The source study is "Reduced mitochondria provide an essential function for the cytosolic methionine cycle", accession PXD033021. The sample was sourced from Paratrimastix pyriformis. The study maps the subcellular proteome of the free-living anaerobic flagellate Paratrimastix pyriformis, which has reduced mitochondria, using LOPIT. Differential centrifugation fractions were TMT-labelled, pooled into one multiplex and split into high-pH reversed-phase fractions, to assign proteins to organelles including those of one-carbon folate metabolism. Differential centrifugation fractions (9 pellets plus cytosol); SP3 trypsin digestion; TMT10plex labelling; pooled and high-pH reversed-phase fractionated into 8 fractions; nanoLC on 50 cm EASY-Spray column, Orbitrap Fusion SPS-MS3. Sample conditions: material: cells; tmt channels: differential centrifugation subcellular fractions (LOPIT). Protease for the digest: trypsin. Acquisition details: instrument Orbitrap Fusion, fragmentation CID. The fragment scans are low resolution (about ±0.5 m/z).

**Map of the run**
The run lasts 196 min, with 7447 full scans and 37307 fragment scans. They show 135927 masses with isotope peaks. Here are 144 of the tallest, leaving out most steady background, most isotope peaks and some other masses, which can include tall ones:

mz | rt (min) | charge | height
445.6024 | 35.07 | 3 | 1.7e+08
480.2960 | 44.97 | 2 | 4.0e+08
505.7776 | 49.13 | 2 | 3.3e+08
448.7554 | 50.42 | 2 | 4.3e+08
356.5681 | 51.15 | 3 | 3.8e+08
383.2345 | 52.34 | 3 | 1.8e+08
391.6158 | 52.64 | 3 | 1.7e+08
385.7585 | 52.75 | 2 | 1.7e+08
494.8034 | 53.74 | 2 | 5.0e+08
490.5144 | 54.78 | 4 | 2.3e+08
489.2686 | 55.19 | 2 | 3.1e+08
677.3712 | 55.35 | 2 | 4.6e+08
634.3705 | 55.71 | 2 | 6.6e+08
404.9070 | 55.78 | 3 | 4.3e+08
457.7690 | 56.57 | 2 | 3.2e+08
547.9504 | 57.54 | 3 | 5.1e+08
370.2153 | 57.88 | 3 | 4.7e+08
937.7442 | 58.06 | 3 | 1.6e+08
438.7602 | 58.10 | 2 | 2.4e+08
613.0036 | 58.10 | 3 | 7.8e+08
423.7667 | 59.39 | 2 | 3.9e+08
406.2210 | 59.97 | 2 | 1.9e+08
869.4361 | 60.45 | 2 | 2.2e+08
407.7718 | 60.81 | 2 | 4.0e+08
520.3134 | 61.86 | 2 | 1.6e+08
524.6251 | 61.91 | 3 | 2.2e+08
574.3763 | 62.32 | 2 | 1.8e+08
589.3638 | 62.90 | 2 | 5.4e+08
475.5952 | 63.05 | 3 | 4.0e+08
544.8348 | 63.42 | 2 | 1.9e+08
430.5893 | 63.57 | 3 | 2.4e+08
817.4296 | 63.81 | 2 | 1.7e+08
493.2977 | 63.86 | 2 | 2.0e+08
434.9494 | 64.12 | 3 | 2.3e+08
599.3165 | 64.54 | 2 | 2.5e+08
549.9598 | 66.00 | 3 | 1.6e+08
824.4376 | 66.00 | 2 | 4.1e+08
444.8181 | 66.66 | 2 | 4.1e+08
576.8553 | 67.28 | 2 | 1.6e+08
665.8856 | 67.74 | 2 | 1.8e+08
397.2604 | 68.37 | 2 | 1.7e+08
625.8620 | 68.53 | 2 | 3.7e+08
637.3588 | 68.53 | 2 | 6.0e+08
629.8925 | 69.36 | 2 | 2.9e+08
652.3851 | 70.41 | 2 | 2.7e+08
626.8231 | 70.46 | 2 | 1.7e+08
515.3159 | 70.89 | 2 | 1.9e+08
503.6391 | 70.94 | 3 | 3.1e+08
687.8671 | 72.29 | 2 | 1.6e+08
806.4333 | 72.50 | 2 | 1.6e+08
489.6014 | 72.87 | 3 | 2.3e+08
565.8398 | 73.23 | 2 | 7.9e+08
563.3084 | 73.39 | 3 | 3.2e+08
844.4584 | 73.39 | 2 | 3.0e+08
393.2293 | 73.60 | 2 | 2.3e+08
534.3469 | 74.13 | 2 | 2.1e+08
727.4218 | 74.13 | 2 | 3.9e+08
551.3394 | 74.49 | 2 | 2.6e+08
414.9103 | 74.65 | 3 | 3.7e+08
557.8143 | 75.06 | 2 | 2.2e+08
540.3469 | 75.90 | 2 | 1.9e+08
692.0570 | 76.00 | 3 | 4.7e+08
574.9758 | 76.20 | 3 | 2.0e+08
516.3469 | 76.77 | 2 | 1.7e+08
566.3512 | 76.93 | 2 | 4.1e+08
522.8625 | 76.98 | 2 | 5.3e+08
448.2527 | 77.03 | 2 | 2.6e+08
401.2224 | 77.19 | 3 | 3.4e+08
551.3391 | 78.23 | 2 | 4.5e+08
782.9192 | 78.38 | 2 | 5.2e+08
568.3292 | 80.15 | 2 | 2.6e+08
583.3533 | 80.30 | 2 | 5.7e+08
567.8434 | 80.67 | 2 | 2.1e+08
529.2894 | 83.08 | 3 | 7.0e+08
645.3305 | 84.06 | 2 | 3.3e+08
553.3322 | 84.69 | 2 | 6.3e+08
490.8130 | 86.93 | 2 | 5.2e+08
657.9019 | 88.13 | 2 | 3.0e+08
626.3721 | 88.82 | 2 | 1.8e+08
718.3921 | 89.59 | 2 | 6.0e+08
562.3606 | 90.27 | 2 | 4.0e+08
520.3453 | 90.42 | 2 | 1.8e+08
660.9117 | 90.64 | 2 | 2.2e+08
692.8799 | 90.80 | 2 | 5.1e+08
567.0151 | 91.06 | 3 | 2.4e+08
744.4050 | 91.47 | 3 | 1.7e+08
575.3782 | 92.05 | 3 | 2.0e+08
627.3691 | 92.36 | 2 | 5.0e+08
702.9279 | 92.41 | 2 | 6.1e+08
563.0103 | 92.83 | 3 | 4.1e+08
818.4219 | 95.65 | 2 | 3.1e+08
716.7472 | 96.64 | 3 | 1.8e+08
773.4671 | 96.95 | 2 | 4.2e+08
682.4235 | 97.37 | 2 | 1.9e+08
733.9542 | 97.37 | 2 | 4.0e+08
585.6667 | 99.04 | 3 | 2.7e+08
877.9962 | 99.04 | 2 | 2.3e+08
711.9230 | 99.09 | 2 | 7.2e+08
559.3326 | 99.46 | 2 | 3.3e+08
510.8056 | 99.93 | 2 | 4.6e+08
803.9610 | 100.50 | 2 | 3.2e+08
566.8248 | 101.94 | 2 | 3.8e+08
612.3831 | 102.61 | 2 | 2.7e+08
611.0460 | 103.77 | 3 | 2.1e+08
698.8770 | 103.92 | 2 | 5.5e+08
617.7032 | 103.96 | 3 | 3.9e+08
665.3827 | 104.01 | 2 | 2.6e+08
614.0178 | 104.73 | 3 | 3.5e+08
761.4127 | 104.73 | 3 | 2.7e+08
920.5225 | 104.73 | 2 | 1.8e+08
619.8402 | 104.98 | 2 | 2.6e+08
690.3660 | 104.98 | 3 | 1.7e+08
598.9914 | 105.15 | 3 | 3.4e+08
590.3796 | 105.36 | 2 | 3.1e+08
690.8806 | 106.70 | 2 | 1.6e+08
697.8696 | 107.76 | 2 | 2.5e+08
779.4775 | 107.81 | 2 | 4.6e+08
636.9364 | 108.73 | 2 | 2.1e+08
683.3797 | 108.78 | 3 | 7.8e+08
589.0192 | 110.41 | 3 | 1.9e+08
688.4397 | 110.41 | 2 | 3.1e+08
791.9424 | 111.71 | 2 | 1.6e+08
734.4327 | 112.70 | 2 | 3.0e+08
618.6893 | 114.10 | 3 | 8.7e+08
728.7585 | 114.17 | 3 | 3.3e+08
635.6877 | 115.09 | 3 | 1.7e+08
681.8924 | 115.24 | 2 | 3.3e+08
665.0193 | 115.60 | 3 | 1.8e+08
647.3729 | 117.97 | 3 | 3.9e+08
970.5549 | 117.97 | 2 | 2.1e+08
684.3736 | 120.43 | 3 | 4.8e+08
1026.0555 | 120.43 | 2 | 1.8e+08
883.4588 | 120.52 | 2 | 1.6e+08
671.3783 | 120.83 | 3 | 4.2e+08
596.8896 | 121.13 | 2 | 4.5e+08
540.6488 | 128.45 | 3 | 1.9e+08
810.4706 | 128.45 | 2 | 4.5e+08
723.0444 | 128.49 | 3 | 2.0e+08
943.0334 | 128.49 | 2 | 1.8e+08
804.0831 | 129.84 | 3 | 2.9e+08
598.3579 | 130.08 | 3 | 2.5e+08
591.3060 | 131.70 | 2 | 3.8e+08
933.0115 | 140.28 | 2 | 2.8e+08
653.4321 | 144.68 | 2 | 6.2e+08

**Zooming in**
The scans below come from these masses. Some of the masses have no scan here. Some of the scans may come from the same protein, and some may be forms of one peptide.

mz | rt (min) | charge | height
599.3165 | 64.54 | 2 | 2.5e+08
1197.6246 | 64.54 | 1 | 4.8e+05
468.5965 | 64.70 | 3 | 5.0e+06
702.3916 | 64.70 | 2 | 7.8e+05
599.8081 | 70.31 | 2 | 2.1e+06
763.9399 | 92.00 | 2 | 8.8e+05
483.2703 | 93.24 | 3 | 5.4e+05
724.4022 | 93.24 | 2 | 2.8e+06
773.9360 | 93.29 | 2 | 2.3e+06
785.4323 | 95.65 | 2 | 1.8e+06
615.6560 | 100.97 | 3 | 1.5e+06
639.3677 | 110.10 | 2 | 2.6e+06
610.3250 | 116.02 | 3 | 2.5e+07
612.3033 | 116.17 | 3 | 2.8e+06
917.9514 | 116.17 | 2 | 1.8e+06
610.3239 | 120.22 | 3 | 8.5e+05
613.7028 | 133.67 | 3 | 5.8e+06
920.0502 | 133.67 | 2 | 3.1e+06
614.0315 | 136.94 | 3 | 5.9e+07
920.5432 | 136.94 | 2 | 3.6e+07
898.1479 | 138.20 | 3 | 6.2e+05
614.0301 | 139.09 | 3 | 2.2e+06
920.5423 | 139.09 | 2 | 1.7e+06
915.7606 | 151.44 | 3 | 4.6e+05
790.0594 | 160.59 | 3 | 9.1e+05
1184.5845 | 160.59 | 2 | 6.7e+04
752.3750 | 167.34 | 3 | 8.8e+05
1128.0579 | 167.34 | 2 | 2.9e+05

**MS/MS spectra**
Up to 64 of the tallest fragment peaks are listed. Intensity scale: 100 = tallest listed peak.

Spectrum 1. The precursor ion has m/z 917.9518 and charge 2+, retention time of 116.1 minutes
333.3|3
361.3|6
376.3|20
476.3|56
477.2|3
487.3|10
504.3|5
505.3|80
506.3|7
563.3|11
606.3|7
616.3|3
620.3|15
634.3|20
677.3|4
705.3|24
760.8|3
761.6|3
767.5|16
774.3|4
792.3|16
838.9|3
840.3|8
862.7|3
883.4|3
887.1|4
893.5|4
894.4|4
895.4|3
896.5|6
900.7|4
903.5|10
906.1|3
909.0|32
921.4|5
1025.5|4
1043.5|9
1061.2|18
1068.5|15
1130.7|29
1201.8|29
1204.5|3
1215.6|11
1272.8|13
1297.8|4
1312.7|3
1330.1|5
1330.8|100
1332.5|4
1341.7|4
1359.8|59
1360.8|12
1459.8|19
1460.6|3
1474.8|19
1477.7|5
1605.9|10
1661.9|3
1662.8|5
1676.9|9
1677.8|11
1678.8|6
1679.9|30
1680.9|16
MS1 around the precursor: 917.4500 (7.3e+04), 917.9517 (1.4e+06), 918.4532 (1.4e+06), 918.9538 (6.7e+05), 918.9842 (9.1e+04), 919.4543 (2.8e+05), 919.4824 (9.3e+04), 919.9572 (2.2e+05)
Labelled peaks:
b10	1330.8
y2	505.3
y10	1359.8
b2	476.3
precursor-H2O++	909.0
y8	1201.8
y7	1130.7
b5	705.3
b4	634.3
y1	376.3
y11	1474.8
b11	1459.8
b6	792.3
y4	767.5
b8	1068.5
y3	620.3
y9	1272.8
y10 13C	1360.8
b3	563.3
b9	1215.6
y2-H2O	487.3
b7-H2O	903.5
y6	1043.5
y2 13C	506.3
a4	606.3
b1	361.3
y5-H2O	896.5
b7	921.4
a7	893.5
a5	677.3
b6-H2O	774.3
y6-H2O	1025.5
y10-H2O	1341.7
a1	333.3
b10-H2O	1312.7
b11 13C	1460.6
b2 13C	477.2
b4-H2O	616.3
Candidates, best first:
1) [+229.1629]-MDSAASEFFDEK[+229.1629] [confident, 99%]
Protein: phosphopyruvate hydratase (PAPYR_1396, A0SNX4)

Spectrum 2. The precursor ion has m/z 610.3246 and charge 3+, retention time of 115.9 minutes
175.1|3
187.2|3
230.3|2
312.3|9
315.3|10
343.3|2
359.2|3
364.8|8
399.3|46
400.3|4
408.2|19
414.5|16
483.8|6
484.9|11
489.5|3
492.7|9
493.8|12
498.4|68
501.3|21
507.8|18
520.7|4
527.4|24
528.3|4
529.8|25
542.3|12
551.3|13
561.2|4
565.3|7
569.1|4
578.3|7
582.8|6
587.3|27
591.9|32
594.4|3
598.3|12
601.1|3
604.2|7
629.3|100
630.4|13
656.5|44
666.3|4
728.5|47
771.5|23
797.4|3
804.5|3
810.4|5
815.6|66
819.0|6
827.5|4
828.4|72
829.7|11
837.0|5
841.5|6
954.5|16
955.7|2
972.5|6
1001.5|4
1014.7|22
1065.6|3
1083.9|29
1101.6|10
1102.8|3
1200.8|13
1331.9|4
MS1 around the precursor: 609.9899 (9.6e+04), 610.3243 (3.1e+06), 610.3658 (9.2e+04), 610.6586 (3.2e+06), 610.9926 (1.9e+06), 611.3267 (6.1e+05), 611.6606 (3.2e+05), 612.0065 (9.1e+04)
Labelled peaks:
y5	629.3
b6 or b13++	828.4
y4	498.4
y7	815.6
y6	728.5
y3	399.3
b4	656.5
b9-H2O++	591.9
y10++	587.3
y9++	529.8
b3	527.4
b5	771.5
b7	1014.7
y8++	501.3
y7++	408.2
b7++	507.8
b2	414.5
b8++	551.3
y5 13C	630.4
b9	1200.8
b8-H2O++	542.3
b8	1101.6
a1 or y5++	315.3
y8-H2O++ or y8-NH3++	492.7
y2	312.3
y6++	364.8
b13-H2O++	819.0
y3 13C	400.3
b3 13C	528.3
b10	1331.9
y8	1001.5
b9++	601.1
b8 13C	1102.8
y1	175.1
b1	343.3
Candidates, best first:
1) [+229.1629]-LALEN[+0.9840]GWSVMVSHR [confident, 99%]
Protein: phosphopyruvate hydratase (PAPYR_1396, A0SNX4)

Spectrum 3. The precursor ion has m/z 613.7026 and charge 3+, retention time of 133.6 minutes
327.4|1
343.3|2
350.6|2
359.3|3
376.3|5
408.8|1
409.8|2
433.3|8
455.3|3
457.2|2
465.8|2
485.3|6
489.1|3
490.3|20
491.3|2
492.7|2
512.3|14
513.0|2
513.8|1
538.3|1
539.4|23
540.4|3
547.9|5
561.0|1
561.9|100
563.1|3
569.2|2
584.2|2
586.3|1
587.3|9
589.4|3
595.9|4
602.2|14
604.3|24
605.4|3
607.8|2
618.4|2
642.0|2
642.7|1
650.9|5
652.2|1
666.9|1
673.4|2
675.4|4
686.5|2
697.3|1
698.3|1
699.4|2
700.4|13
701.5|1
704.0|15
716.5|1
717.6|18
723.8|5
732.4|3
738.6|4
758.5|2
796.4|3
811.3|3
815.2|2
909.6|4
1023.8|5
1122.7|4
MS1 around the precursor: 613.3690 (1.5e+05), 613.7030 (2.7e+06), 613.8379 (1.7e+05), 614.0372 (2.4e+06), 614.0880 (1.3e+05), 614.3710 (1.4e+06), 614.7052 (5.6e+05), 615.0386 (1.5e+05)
Labelled peaks:
b8++	561.9
y4	604.3
b3	539.4
y3	490.3
y5	717.6
b11++	704.0
y9++	602.2
b7++	512.3
y11++ or y5-NH3	700.4
y4-NH3	587.3
y2	433.3
y1	376.3
y10++	650.9
b10++	675.4
b6	909.6
b8	1122.7
b6++	455.3
b3 13C	540.4
y4 13C	605.4
b5	796.4
b12++	732.4
y3 13C	491.3
b1	343.3
Candidates, best first:
1) [+229.1629]-LPVPC[+57.0215]LNVLNGGK[+229.1629] [confident, 99%]
Protein: phosphopyruvate hydratase (PAPYR_1396, A0SNX4)

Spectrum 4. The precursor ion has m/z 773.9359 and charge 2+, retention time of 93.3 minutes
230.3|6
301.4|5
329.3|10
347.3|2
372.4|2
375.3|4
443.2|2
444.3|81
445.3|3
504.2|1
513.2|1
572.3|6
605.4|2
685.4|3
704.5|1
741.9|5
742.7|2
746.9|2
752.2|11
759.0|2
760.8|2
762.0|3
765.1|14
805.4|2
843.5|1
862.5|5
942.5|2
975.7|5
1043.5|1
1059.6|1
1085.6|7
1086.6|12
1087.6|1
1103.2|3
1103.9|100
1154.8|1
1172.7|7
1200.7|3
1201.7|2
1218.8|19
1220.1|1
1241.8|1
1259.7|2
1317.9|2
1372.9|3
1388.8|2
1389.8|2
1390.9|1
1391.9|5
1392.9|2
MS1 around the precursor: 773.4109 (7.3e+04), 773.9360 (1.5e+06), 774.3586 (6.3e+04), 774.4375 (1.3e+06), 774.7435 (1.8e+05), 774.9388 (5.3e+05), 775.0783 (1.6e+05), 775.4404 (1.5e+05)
Labelled peaks:
y10	1103.9
b2	444.3
y11	1218.8
precursor-H2O++	765.1
y10-NH3	1086.6
b1	329.3
y10-H2O	1085.6
b9	1172.7
b3	572.3
y8	862.5
y9	975.7
a1	301.4
y3	375.3
b2 13C	445.3
b4	685.4
y11-H2O	1200.7
b11	1372.9
b7	942.5
b10	1259.7
y5	605.4
b6	843.5
y10-NH3 13C	1087.6
Candidates, best first:
1) [+229.1629]-VN[+0.9840]QIGTVTESIR [probable, 85%]
2) [+229.1629]-VNQ[+0.9840]IGTVTESIR [unlikely, 15%]
These differ only in where the modification sits.
Protein: phosphopyruvate hydratase (PAPYR_1396, A0SNX4)

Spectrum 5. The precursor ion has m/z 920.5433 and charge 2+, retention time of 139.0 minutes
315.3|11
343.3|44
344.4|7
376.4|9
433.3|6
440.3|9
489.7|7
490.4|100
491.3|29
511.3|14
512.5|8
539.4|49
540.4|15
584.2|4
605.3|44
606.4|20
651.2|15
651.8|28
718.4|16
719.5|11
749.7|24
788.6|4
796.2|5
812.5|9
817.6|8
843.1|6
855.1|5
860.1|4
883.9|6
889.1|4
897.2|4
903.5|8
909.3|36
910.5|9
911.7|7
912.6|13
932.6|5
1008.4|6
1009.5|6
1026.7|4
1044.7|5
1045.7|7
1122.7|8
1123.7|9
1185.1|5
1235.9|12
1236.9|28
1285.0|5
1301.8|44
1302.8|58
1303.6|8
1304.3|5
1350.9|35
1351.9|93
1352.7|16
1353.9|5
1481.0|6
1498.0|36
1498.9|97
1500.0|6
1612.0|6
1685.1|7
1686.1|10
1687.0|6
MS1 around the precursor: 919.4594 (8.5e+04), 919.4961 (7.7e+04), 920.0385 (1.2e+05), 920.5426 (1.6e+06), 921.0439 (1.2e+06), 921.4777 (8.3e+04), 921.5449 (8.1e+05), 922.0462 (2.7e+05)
Compared with scan 3, this peptide measures about 0.99 Da heavier. The peaks in common include scan 3's b1, b3, b6, b8, y1, y2 and y3.
Labelled peaks:
y3	490.4
b3	539.4
y10	1301.8
b1	343.3
y4	605.3
b6	909.3
y12	1498.0
b10	1350.9
y3 13C	491.3
y10++	651.8
y12++	749.7
y4 13C	606.4
y5	718.4
b3 13C	540.4
a3	511.3
b9	1235.9
a1	315.3
y1	376.4
b2	440.3
b6 13C	910.5
y6	817.6
b8	1122.7
precursor-H2O++	911.7
y2	433.3
y12-NH3	1481.0
y8	1044.7
y8-H2O	1026.7
Candidates, best first:
1) [+229.1629]-LPVPC[+57.0215]LNVLN[+0.9840]GGK[+229.1629] [confident, 99%]
Protein: phosphopyruvate hydratase (PAPYR_1396, A0SNX4)

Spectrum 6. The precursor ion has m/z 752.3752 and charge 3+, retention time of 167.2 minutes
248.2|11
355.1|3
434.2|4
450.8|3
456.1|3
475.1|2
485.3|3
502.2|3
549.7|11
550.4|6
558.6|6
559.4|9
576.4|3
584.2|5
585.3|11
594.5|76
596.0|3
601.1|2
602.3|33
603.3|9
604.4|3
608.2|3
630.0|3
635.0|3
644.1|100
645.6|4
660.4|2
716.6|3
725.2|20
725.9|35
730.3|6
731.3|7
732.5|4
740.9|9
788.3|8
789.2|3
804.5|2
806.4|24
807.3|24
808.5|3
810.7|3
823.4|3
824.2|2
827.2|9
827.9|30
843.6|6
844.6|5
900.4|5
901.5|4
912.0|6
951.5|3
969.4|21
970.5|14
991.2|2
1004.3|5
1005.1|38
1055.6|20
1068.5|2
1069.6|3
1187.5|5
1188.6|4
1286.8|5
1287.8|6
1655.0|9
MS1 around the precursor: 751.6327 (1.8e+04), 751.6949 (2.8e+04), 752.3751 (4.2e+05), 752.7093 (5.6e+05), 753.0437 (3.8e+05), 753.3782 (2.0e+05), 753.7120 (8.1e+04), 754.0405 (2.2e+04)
Labelled peaks:
b10++	644.1
b9++	594.5
b11++	725.9
y5	602.3
b13++	827.9
y7	806.4
y8	969.4
y8 13C	970.5
y5-NH3 or b9-H2O++	585.3
y2	248.2
y5 13C	603.3
y15	1655.0
y7-H2O	788.3
y6-H2O	731.3
b5	843.6
b4	730.3
b10	1286.8
b9	1187.5
b6	900.4
b5 13C	844.6
b9 13C	1188.6
y6-H2O 13C	732.5
y3	434.2
b6 13C	901.5
y8-H2O	951.5
b11-H2O++	716.6
y9	1068.5
Candidates, best first:
1) [+229.1629]-IEEELGSEAVYGFPAWTQ [confident, 99%]
Protein: phosphopyruvate hydratase (PAPYR_1396, A0SNX4)

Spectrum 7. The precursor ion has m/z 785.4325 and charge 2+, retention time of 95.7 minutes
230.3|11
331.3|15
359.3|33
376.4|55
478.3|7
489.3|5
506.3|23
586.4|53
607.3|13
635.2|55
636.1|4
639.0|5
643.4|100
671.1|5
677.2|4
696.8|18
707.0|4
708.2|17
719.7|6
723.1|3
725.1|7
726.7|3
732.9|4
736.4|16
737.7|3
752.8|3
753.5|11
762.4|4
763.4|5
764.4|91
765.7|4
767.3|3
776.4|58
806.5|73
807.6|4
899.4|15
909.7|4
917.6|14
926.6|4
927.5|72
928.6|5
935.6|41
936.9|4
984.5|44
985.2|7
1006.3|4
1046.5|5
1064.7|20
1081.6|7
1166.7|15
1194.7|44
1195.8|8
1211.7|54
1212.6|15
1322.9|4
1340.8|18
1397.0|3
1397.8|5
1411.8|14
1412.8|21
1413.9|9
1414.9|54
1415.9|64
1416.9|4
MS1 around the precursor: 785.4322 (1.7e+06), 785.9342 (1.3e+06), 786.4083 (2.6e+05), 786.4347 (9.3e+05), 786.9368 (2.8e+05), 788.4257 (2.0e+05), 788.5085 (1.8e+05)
Labelled peaks:
y4	643.4
b4	764.4
y5	806.5
b5	927.5
precursor-H2O++	776.4
b3	635.2
y1	376.4
y8	1211.7
y3	586.4
b6	984.5
b8	1194.7
y6	935.6
b1	359.3
b2	506.3
y7	1064.7
a4	736.4
a5	899.4
a8	1166.7
a1	331.3
y8 13C	1212.6
y6-H2O	917.6
a3	607.3
b8 13C	1195.8
a2	478.3
b7	1081.6
y7-H2O	1046.5
y2	489.3
b5 13C	928.6
b3 13C	636.1
y5 13C	807.6
Candidates, best first:
1) [+229.1629]-EFEEYGPIK[+229.1629] [confident, 99%]
Protein: U1 small nuclear ribonucleoprotein 70 kDa (PAPYR_979, A0ABQ8UT90)

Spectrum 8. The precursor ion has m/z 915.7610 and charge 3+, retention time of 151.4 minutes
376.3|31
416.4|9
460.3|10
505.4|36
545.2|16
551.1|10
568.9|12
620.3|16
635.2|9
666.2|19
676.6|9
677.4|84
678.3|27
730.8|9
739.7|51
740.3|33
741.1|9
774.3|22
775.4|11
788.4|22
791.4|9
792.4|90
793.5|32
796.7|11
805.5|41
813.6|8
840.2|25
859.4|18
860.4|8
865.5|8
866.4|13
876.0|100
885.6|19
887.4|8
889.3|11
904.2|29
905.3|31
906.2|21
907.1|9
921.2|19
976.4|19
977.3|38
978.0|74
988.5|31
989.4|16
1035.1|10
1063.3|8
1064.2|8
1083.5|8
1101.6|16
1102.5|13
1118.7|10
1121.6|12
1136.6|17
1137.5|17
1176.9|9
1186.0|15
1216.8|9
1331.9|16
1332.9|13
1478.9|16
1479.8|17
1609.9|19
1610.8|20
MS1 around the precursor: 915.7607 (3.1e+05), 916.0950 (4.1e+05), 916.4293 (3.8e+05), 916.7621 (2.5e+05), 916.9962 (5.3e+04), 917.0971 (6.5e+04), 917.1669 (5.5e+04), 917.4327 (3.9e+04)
Labelled peaks:
y5	792.4
y4	677.4
b11++	739.7
b12++	805.5
b15++	977.3
y2	505.4
y5 13C	793.5
b7	988.5
y6	905.3
y1	376.3
y4 13C	678.3
y5-H2O	774.3
b5	788.4
y6 13C	906.2
b14++	921.2
b10++	666.2
b13++	885.6
y7	976.4
b6	859.4
y8	1136.6
b7 13C	989.4
y3	620.3
b3	545.2
b8	1101.6
b19++	1186.0
b8 13C	1102.5
y8++	568.9
b16++ or y16-H2O++	1035.1
b11-H2O++	730.8
b2	416.4
b6 13C	860.4
b8-H2O	1083.5
y6-H2O	887.4
b17++	1063.3
Candidates, best first:
1) [+229.1629]-SVENQ[+0.9840]AELDDFMC[+57.0215]ALDGDEK[+229.1629] [possible, 50%]
2) [+229.1629]-SVEN[+0.9840]QAELDDFMC[+57.0215]ALDGDEK[+229.1629] [possible, 45%]
These differ only in where the modification sits.
Protein: phosphopyruvate hydratase (PAPYR_1396, A0SNX4)

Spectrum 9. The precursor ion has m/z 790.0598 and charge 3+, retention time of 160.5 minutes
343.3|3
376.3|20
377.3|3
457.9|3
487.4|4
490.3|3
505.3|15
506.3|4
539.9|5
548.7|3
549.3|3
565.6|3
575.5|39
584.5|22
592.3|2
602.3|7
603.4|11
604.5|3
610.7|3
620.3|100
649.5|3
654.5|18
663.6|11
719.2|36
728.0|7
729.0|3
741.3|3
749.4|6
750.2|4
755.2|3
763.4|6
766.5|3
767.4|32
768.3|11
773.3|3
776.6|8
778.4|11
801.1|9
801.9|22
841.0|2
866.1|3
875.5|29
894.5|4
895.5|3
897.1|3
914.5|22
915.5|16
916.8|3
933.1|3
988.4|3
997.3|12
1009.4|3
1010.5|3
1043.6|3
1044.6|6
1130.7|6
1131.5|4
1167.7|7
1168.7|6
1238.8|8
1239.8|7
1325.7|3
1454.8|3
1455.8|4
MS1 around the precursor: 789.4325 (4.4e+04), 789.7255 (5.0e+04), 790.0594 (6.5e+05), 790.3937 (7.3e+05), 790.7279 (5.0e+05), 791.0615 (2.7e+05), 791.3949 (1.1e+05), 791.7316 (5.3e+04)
Against scan 1, this peptide measures about 533.27 Da heavier. The peaks in common include that scan's y1, y2, y3, y4, y6 and y7. Shifted by that mass: scan 1's b1 to 894.5 (b5 here), b2 to 1009.4 (b6 here), b4 to 1167.7 (b8 here), b5 to 1238.8 (b9 here), b6 to 1325.7 (b10 here).
Labelled peaks:
y3	620.3
a3 or b8-H2O++	575.5
b11-H2O++	719.2
y4	767.4
y5	914.5
b8++	584.5
y1	376.3
b10-H2O++	654.5
y5 13C	915.5
y2	505.3
b15++	997.3
b10++	663.6
y4 13C	768.3
b3	603.4
b12++	801.1
b9	1238.8
b9 13C	1239.8
b11++	728.0
b8	1167.7
y3-H2O	602.3
b4	763.4
y4-H2O	749.4
y7	1130.7
b5	894.5
y2 13C	506.3
y7 13C	1131.5
b6	1009.4
y1 13C	377.3
y6	1043.6
b10	1325.7
b1	343.3
b2	490.3
b3 13C	604.5
Candidates, best first:
1) [+229.1629]-IFIC[+57.0215]MDSAASEFFDEK[+229.1629] [confident, 99%]
Protein: phosphopyruvate hydratase (PAPYR_1396, A0SNX4)

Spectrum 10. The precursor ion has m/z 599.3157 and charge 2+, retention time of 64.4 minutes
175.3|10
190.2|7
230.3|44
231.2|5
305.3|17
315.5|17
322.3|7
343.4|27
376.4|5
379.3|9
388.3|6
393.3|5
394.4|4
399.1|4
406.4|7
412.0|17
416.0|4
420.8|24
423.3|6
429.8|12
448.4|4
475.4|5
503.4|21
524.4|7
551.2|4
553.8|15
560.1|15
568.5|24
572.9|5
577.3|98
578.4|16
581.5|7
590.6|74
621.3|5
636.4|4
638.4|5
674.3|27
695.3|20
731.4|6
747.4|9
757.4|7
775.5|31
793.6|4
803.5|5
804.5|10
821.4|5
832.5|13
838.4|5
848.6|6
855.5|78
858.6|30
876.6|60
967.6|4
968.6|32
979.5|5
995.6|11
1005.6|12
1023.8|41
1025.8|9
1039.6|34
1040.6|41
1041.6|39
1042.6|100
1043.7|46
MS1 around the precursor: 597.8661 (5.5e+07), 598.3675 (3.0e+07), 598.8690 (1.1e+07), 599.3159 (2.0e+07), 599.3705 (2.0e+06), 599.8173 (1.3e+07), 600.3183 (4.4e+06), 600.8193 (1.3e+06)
Labelled peaks:
y7	855.5
precursor-H2O++	590.6
b6	876.6
b7	1023.8
b5	775.5
b6-H2O	858.6
b1	343.4
b4	674.3
b2	503.4
y6	695.3
y2-NH3	305.3
a1	315.5
b7-H2O	1005.6
a7	995.6
y1	175.3
a5	747.4
y3-NH3	406.4
y2	322.3
y4	524.4
b5-H2O	757.4
y3	423.3
a6	848.6
y5	638.4
a2	475.4
y7-NH3	838.4
Candidates, best first:
1) [+229.1629]-LC[+57.0215]GNTTFR [confident, 99%]
Protein: phosphopyruvate hydratase (PAPYR_1396, A0SNX4)

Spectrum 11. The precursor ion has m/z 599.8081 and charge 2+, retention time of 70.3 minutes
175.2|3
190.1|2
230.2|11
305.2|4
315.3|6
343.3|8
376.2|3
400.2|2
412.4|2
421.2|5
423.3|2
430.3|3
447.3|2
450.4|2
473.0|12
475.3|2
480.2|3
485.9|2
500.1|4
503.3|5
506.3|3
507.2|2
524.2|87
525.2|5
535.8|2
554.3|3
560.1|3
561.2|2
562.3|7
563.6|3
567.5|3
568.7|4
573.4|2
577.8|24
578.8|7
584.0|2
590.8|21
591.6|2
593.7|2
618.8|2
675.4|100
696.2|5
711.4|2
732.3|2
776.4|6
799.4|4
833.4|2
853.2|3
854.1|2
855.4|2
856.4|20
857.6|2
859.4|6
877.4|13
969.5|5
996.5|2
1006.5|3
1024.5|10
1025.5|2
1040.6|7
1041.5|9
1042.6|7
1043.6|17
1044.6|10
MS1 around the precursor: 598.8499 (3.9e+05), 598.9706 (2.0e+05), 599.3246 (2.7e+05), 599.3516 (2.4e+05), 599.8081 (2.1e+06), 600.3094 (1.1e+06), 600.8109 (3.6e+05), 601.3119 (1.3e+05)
Relative to scan 10, this peptide measures about 0.98 Da heavier. The peaks in common include scan 10's b1, b2, y1, y3 and y4.
Labelled peaks:
b4	675.4
y4	524.2
precursor-H2O++	590.8
y7	856.4
b6	877.4
b7	1024.5
b1	343.3
b5	776.4
b6-H2O	859.4
a1	315.3
b2	503.3
y4 13C	525.2
y2-NH3	305.2
y1	175.2
b7-H2O	1006.5
y4-H2O	506.3
y7 13C	857.6
y3	423.3
a2	475.3
b7 13C	1025.5
Candidates, best first:
1) [+229.1629]-LC[+57.0215]GN[+0.9840]TTFR [confident, 99%]
Protein: phosphopyruvate hydratase (PAPYR_1396, A0SNX4)

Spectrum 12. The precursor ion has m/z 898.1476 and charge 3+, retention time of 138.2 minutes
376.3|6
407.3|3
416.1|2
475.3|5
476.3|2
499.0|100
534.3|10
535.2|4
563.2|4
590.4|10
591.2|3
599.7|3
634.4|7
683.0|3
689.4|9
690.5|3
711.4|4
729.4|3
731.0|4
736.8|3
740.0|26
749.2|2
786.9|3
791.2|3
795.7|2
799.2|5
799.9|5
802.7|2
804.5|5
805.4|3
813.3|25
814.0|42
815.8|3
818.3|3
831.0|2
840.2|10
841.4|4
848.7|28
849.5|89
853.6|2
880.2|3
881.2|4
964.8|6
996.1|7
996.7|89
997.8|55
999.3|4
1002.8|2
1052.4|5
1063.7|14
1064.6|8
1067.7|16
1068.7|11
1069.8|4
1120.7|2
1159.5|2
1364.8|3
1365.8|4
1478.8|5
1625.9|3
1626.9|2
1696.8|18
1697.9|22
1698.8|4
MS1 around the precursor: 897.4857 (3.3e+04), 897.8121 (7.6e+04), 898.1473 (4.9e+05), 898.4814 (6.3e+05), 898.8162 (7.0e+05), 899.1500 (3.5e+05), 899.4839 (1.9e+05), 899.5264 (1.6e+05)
Labelled peaks:
y7++	499.0
y7	996.7
y7 13C	997.8
b15++	848.7
b13++	740.0
b14++	813.3
b15 13C	1697.9
b15	1696.8
y8	1067.7
b8	1063.7
y8 13C	1068.7
y8++	534.3
b15-H2O++	840.2
y3	590.4
y4	689.4
b8 13C	1064.6
y1	376.3
b14-H2O++	804.5
y2	475.3
b13	1478.8
b13-H2O++	731.0
b12++	711.4
y12++	729.4
b14	1625.9
b11++	683.0
y4 13C	690.5
y3 13C	591.2
y13++	786.9
b11	1364.8
b9	1120.7
b14 13C	1626.9
Candidates, best first:
1) [+229.1629]-YGIDATNVGDEGGFAPPIVDVK[+229.1629] [confident, 99%]
Protein: phosphopyruvate hydratase (PAPYR_1396, A0SNX4)

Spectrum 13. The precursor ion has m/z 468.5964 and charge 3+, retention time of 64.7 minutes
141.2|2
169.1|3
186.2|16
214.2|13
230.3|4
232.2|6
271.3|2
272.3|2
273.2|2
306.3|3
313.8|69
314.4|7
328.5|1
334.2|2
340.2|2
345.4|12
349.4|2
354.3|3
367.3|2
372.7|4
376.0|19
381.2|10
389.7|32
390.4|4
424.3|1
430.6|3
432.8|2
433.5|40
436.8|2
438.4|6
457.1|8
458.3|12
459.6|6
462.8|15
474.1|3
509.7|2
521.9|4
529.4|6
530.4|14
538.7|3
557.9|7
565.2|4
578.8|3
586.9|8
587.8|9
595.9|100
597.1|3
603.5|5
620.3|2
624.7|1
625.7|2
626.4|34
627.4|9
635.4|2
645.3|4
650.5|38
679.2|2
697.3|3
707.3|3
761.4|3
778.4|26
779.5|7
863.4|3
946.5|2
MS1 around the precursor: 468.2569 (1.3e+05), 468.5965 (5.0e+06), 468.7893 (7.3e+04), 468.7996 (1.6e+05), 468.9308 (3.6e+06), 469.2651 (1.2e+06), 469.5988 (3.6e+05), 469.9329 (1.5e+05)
Labelled peaks:
y11++	595.9
y6++	313.8
y6	626.4
b7++	389.7
b7	778.4
a2	186.2
precursor-H2O+++	462.8
b2	214.2
y4	458.3
y3 or b6-H2O++	345.4
y6 13C	627.4
b4	457.1
b7 13C	779.5
y2	232.2
b8++	438.4
y5	529.4
y12++	645.3
b6++	354.3
b6	707.3
b7-NH3	761.4
y7++	349.4
b9	946.5
Candidates, best first:
1) NVNEHLAPALIGR [confident, 99%]
Protein: phosphopyruvate hydratase (PAPYR_1396, A0SNX4)

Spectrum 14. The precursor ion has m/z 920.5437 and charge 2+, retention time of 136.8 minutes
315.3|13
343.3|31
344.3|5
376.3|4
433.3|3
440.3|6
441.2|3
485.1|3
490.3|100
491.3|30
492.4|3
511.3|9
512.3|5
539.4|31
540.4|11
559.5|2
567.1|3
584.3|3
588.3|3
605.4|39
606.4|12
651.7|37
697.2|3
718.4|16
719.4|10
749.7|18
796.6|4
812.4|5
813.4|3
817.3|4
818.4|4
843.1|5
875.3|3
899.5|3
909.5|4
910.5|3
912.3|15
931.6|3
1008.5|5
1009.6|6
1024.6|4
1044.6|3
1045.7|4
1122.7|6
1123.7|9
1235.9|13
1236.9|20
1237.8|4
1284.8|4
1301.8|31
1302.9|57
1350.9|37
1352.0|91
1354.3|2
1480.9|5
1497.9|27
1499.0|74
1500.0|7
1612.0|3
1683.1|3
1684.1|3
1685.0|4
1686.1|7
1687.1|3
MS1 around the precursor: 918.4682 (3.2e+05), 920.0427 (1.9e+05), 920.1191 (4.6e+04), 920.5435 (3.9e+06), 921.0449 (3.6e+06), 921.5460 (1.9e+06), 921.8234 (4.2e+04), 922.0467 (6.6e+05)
The same precursor as scan 5, but 2 min earlier. The peaks in common include scan 5's y3, y4, y5, y8, y10, y10++, y12 and y12++.
Labelled peaks:
y3	490.3
y4	605.4
b10	1350.9
y10++	651.7
b1	343.3
y10	1301.8
b3	539.4
y3 13C	491.3
y12	1497.9
y12++	749.7
y5	718.4
a1	315.3
b9	1235.9
y4 13C	606.4
b3 13C	540.4
a3	511.3
b8	1122.7
b2	440.3
y12-NH3	1480.9
y1	376.3
b5	796.6
b6	909.5
y10-NH3	1284.8
y2	433.3
y7	931.6
y8	1044.6
y4-NH3	588.3
Candidates, best first:
1) [+229.1629]-LPVPC[+57.0215]LNVLN[+0.9840]GGK[+229.1629] [confident, 99%]
Protein: phosphopyruvate hydratase (PAPYR_1396, A0SNX4)

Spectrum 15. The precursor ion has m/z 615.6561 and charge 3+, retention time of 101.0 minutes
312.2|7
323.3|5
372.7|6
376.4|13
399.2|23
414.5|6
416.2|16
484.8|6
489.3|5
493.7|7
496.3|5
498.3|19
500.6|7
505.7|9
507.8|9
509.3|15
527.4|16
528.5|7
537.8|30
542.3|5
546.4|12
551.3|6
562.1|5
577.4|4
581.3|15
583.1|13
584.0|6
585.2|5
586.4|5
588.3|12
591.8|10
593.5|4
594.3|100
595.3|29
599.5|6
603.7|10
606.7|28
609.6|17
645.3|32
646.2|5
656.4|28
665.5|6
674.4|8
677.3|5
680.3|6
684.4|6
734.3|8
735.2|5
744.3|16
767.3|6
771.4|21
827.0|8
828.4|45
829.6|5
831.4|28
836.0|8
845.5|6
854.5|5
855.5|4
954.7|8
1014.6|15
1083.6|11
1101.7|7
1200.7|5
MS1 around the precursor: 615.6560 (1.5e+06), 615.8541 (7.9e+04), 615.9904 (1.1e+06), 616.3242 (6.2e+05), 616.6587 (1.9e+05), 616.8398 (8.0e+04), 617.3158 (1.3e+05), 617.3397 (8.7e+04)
Compared with scan 2, the neutral mass is about 15.99 Da heavier. Recurring here: scan 2's b7, b7++, b8, b8++, b9, y2, y3 and y4. Moved by the same mass, divided by the ion's charge: that scan's y5 to 645.3, y6 to 744.3, y6++ to 372.7, y7 to 831.4, y7++ to 416.2.
Labelled peaks:
b6	828.4
y5	645.3
y9++	537.8
y7	831.4
b4	656.4
y3	399.2
b5	771.4
y4	498.3
precursor-H2O+++	609.6
y7++	416.2
b3	527.4
y6	744.3
y8++ or b3-H2O	509.3
b7	1014.6
b8-H2O	1083.6
b9-H2O++	591.8
b7++	507.8
b10++	674.4
b13++	836.0
y2	312.2
b3 13C	528.5
b8	1101.7
b8++	551.3
y6++	372.7
b9	1200.7
b8-H2O++	542.3
y5 13C	646.2
y5++	323.3
Candidates, best first:
1) [+229.1629]-LALEN[+0.9840]GWSVM[+15.9949]VSHR [confident, 99%]
Protein: phosphopyruvate hydratase (PAPYR_1396, A0SNX4)

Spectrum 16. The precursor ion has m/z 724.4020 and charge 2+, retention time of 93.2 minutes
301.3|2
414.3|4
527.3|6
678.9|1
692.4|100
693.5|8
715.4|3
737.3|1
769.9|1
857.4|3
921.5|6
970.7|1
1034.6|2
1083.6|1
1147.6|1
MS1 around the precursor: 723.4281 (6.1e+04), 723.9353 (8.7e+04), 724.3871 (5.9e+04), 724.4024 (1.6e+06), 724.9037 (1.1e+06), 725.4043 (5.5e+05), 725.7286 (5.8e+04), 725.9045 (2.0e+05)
Labelled peaks:
b3	527.3
y8	921.5
b2	414.3
precursor-H2O++	715.4
b1	301.3
y9	1034.6
y10	1147.6
Candidates, best first:
1) [+229.1629]-AILPISM[+15.9949]AAC[+57.0215]R [probable, 90%]
Protein: phosphopyruvate hydratase (PAPYR_1396, A0SNX4)

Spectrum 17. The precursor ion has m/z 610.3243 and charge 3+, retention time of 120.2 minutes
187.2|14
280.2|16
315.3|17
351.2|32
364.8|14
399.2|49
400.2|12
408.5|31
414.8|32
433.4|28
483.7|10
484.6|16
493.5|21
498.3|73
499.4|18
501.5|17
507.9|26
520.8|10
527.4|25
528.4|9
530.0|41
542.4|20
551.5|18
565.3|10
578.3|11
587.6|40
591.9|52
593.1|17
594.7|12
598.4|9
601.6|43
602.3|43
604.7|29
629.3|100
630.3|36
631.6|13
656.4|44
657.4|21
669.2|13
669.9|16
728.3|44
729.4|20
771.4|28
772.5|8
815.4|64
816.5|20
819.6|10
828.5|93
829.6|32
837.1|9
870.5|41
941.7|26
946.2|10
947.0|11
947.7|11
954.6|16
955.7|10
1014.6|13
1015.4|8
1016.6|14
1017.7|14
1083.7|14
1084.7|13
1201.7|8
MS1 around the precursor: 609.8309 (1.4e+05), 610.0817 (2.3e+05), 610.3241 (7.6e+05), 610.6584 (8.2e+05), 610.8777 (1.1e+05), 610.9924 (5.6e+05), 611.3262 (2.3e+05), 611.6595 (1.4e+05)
The same precursor as scan 2, but 4 min later. Shared peaks include scan 2's y5, y6, y6++, y7, y7++, y8++, y9++ and y10++.
Labelled peaks:
y5	629.3
y4	498.3
y7	815.4
b9-H2O++	591.9
y3	399.2
y6	728.3
b4	656.4
y9++	530.0
y10++	587.6
y5 13C	630.3
y7++	408.5
b5	771.4
b7++	507.9
b3	527.4
b4 13C	657.4
y7 13C	816.5
y6 13C	729.4
b8-H2O++	542.4
b8++	551.5
y8++	501.5
a1 or y5++	315.3
y6++	364.8
b7	1014.6
y3 13C	400.2
y10-H2O++	578.3
y9-H2O++	520.8
b3 13C	528.4
b7 13C	1015.4
b5 13C	772.5
Candidates, best first:
1) [+229.1629]-LALEN[+0.9840]GWSVMVSHR [confident, 98%]
Protein: phosphopyruvate hydratase (PAPYR_1396, A0SNX4)

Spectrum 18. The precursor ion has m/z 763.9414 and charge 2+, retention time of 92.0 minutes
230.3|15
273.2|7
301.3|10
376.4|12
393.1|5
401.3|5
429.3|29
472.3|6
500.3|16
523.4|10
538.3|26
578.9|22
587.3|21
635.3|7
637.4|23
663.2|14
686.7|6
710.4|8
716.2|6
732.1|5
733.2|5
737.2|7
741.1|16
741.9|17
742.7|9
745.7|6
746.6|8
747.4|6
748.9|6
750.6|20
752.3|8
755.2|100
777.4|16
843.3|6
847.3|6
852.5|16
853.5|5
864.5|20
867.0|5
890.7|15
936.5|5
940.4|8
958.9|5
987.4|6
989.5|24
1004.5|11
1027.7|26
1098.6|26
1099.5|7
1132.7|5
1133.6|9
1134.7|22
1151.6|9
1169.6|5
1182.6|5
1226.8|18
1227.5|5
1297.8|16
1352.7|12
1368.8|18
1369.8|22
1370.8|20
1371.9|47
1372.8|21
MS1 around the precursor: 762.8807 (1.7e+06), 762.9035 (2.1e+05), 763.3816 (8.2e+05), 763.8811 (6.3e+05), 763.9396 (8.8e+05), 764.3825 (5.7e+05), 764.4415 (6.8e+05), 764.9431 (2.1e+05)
Labelled peaks:
precursor-H2O++	755.2
b2	429.3
y7	1098.6
y6	1027.7
y3	637.4
b8-NH3	1134.7
y5	864.5
y4	750.6
y8	1226.8
b3	500.3
b5	777.4
b6	890.7
y1	376.4
b7	1004.5
b1	301.3
y2	523.4
b8	1151.6
b8-H2O	1133.6
a1	273.2
a4	635.3
y7 13C	1099.5
a3	472.3
b7-NH3	987.4
a2	401.3
Candidates, best first:
1) [+229.1629]-AQAYNLNFK[+229.1629] [confident, 99%]
Protein: phosphopyruvate hydratase (PAPYR_1396, A0SNX4)

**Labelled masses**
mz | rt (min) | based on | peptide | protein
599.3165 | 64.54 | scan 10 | [+229.1629]-LC[+57.0215]GNTTFR | phosphopyruvate hydratase (A0SNX4)
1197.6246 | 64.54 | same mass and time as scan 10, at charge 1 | [+229.1629]-LC[+57.0215]GNTTFR | phosphopyruvate hydratase (A0SNX4)
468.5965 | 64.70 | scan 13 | NVNEHLAPALIGR | phosphopyruvate hydratase (A0SNX4)
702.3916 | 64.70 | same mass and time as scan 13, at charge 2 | NVNEHLAPALIGR | phosphopyruvate hydratase (A0SNX4)
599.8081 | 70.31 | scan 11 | [+229.1629]-LC[+57.0215]GN[+0.9840]TTFR | phosphopyruvate hydratase (A0SNX4)
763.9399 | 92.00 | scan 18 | [+229.1629]-AQAYNLNFK[+229.1629] | phosphopyruvate hydratase (A0SNX4)
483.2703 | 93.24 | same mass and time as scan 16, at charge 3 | [+229.1629]-AILPISM[+15.9949]AAC[+57.0215]R | phosphopyruvate hydratase (A0SNX4)
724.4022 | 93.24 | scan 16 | [+229.1629]-AILPISM[+15.9949]AAC[+57.0215]R | phosphopyruvate hydratase (A0SNX4)
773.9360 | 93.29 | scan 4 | [+229.1629]-VN[+0.9840]QIGTVTESIR (site uncertain) | phosphopyruvate hydratase (A0SNX4)
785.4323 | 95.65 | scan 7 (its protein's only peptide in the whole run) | [+229.1629]-EFEEYGPIK[+229.1629] | U1 small nuclear ribonucleoprotein 70 kDa (A0ABQ8UT90) (rests on one peptide)
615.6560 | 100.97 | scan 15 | [+229.1629]-LALEN[+0.9840]GWSVM[+15.9949]VSHR | phosphopyruvate hydratase (A0SNX4)
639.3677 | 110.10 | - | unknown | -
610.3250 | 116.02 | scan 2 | [+229.1629]-LALEN[+0.9840]GWSVMVSHR | phosphopyruvate hydratase (A0SNX4)
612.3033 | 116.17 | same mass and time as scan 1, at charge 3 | [+229.1629]-MDSAASEFFDEK[+229.1629] | phosphopyruvate hydratase (A0SNX4)
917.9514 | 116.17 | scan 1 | [+229.1629]-MDSAASEFFDEK[+229.1629] | phosphopyruvate hydratase (A0SNX4)
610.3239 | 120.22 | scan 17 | [+229.1629]-LALEN[+0.9840]GWSVMVSHR | phosphopyruvate hydratase (A0SNX4)
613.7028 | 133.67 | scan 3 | [+229.1629]-LPVPC[+57.0215]LNVLNGGK[+229.1629] | phosphopyruvate hydratase (A0SNX4)
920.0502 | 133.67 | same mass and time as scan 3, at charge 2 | [+229.1629]-LPVPC[+57.0215]LNVLNGGK[+229.1629] | phosphopyruvate hydratase (A0SNX4)
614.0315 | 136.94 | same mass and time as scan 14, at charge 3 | [+229.1629]-LPVPC[+57.0215]LNVLN[+0.9840]GGK[+229.1629] | phosphopyruvate hydratase (A0SNX4)
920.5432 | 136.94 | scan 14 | [+229.1629]-LPVPC[+57.0215]LNVLN[+0.9840]GGK[+229.1629] | phosphopyruvate hydratase (A0SNX4)
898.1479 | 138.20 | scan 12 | [+229.1629]-YGIDATNVGDEGGFAPPIVDVK[+229.1629] | phosphopyruvate hydratase (A0SNX4)
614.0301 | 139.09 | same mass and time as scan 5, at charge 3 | [+229.1629]-LPVPC[+57.0215]LNVLN[+0.9840]GGK[+229.1629] | phosphopyruvate hydratase (A0SNX4)
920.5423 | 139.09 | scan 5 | [+229.1629]-LPVPC[+57.0215]LNVLN[+0.9840]GGK[+229.1629] | phosphopyruvate hydratase (A0SNX4)
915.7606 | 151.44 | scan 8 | [+229.1629]-SVENQ[+0.9840]AELDDFMC[+57.0215]ALDGDEK[+229.1629] (site uncertain) | phosphopyruvate hydratase (A0SNX4)
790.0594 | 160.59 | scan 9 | [+229.1629]-IFIC[+57.0215]MDSAASEFFDEK[+229.1629] | phosphopyruvate hydratase (A0SNX4)
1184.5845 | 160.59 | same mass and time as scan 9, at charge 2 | [+229.1629]-IFIC[+57.0215]MDSAASEFFDEK[+229.1629] | phosphopyruvate hydratase (A0SNX4)
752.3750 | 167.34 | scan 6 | [+229.1629]-IEEELGSEAVYGFPAWTQ | phosphopyruvate hydratase (A0SNX4)
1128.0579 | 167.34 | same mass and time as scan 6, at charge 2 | [+229.1629]-IEEELGSEAVYGFPAWTQ | phosphopyruvate hydratase (A0SNX4)

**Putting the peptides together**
- Scans 1, 2, 3, 4, 5, 6, 8, 9, 10, 11, 12, 13, 14, 15, 16, 17 and 18: 12 peptides of phosphopyruvate hydratase (PAPYR_1396, A0SNX4). These scans cover residues 69-101, 109-119, 136-156, 199-220, 239-263, 348-359, 363-376 and 417-434 of its 440 residues.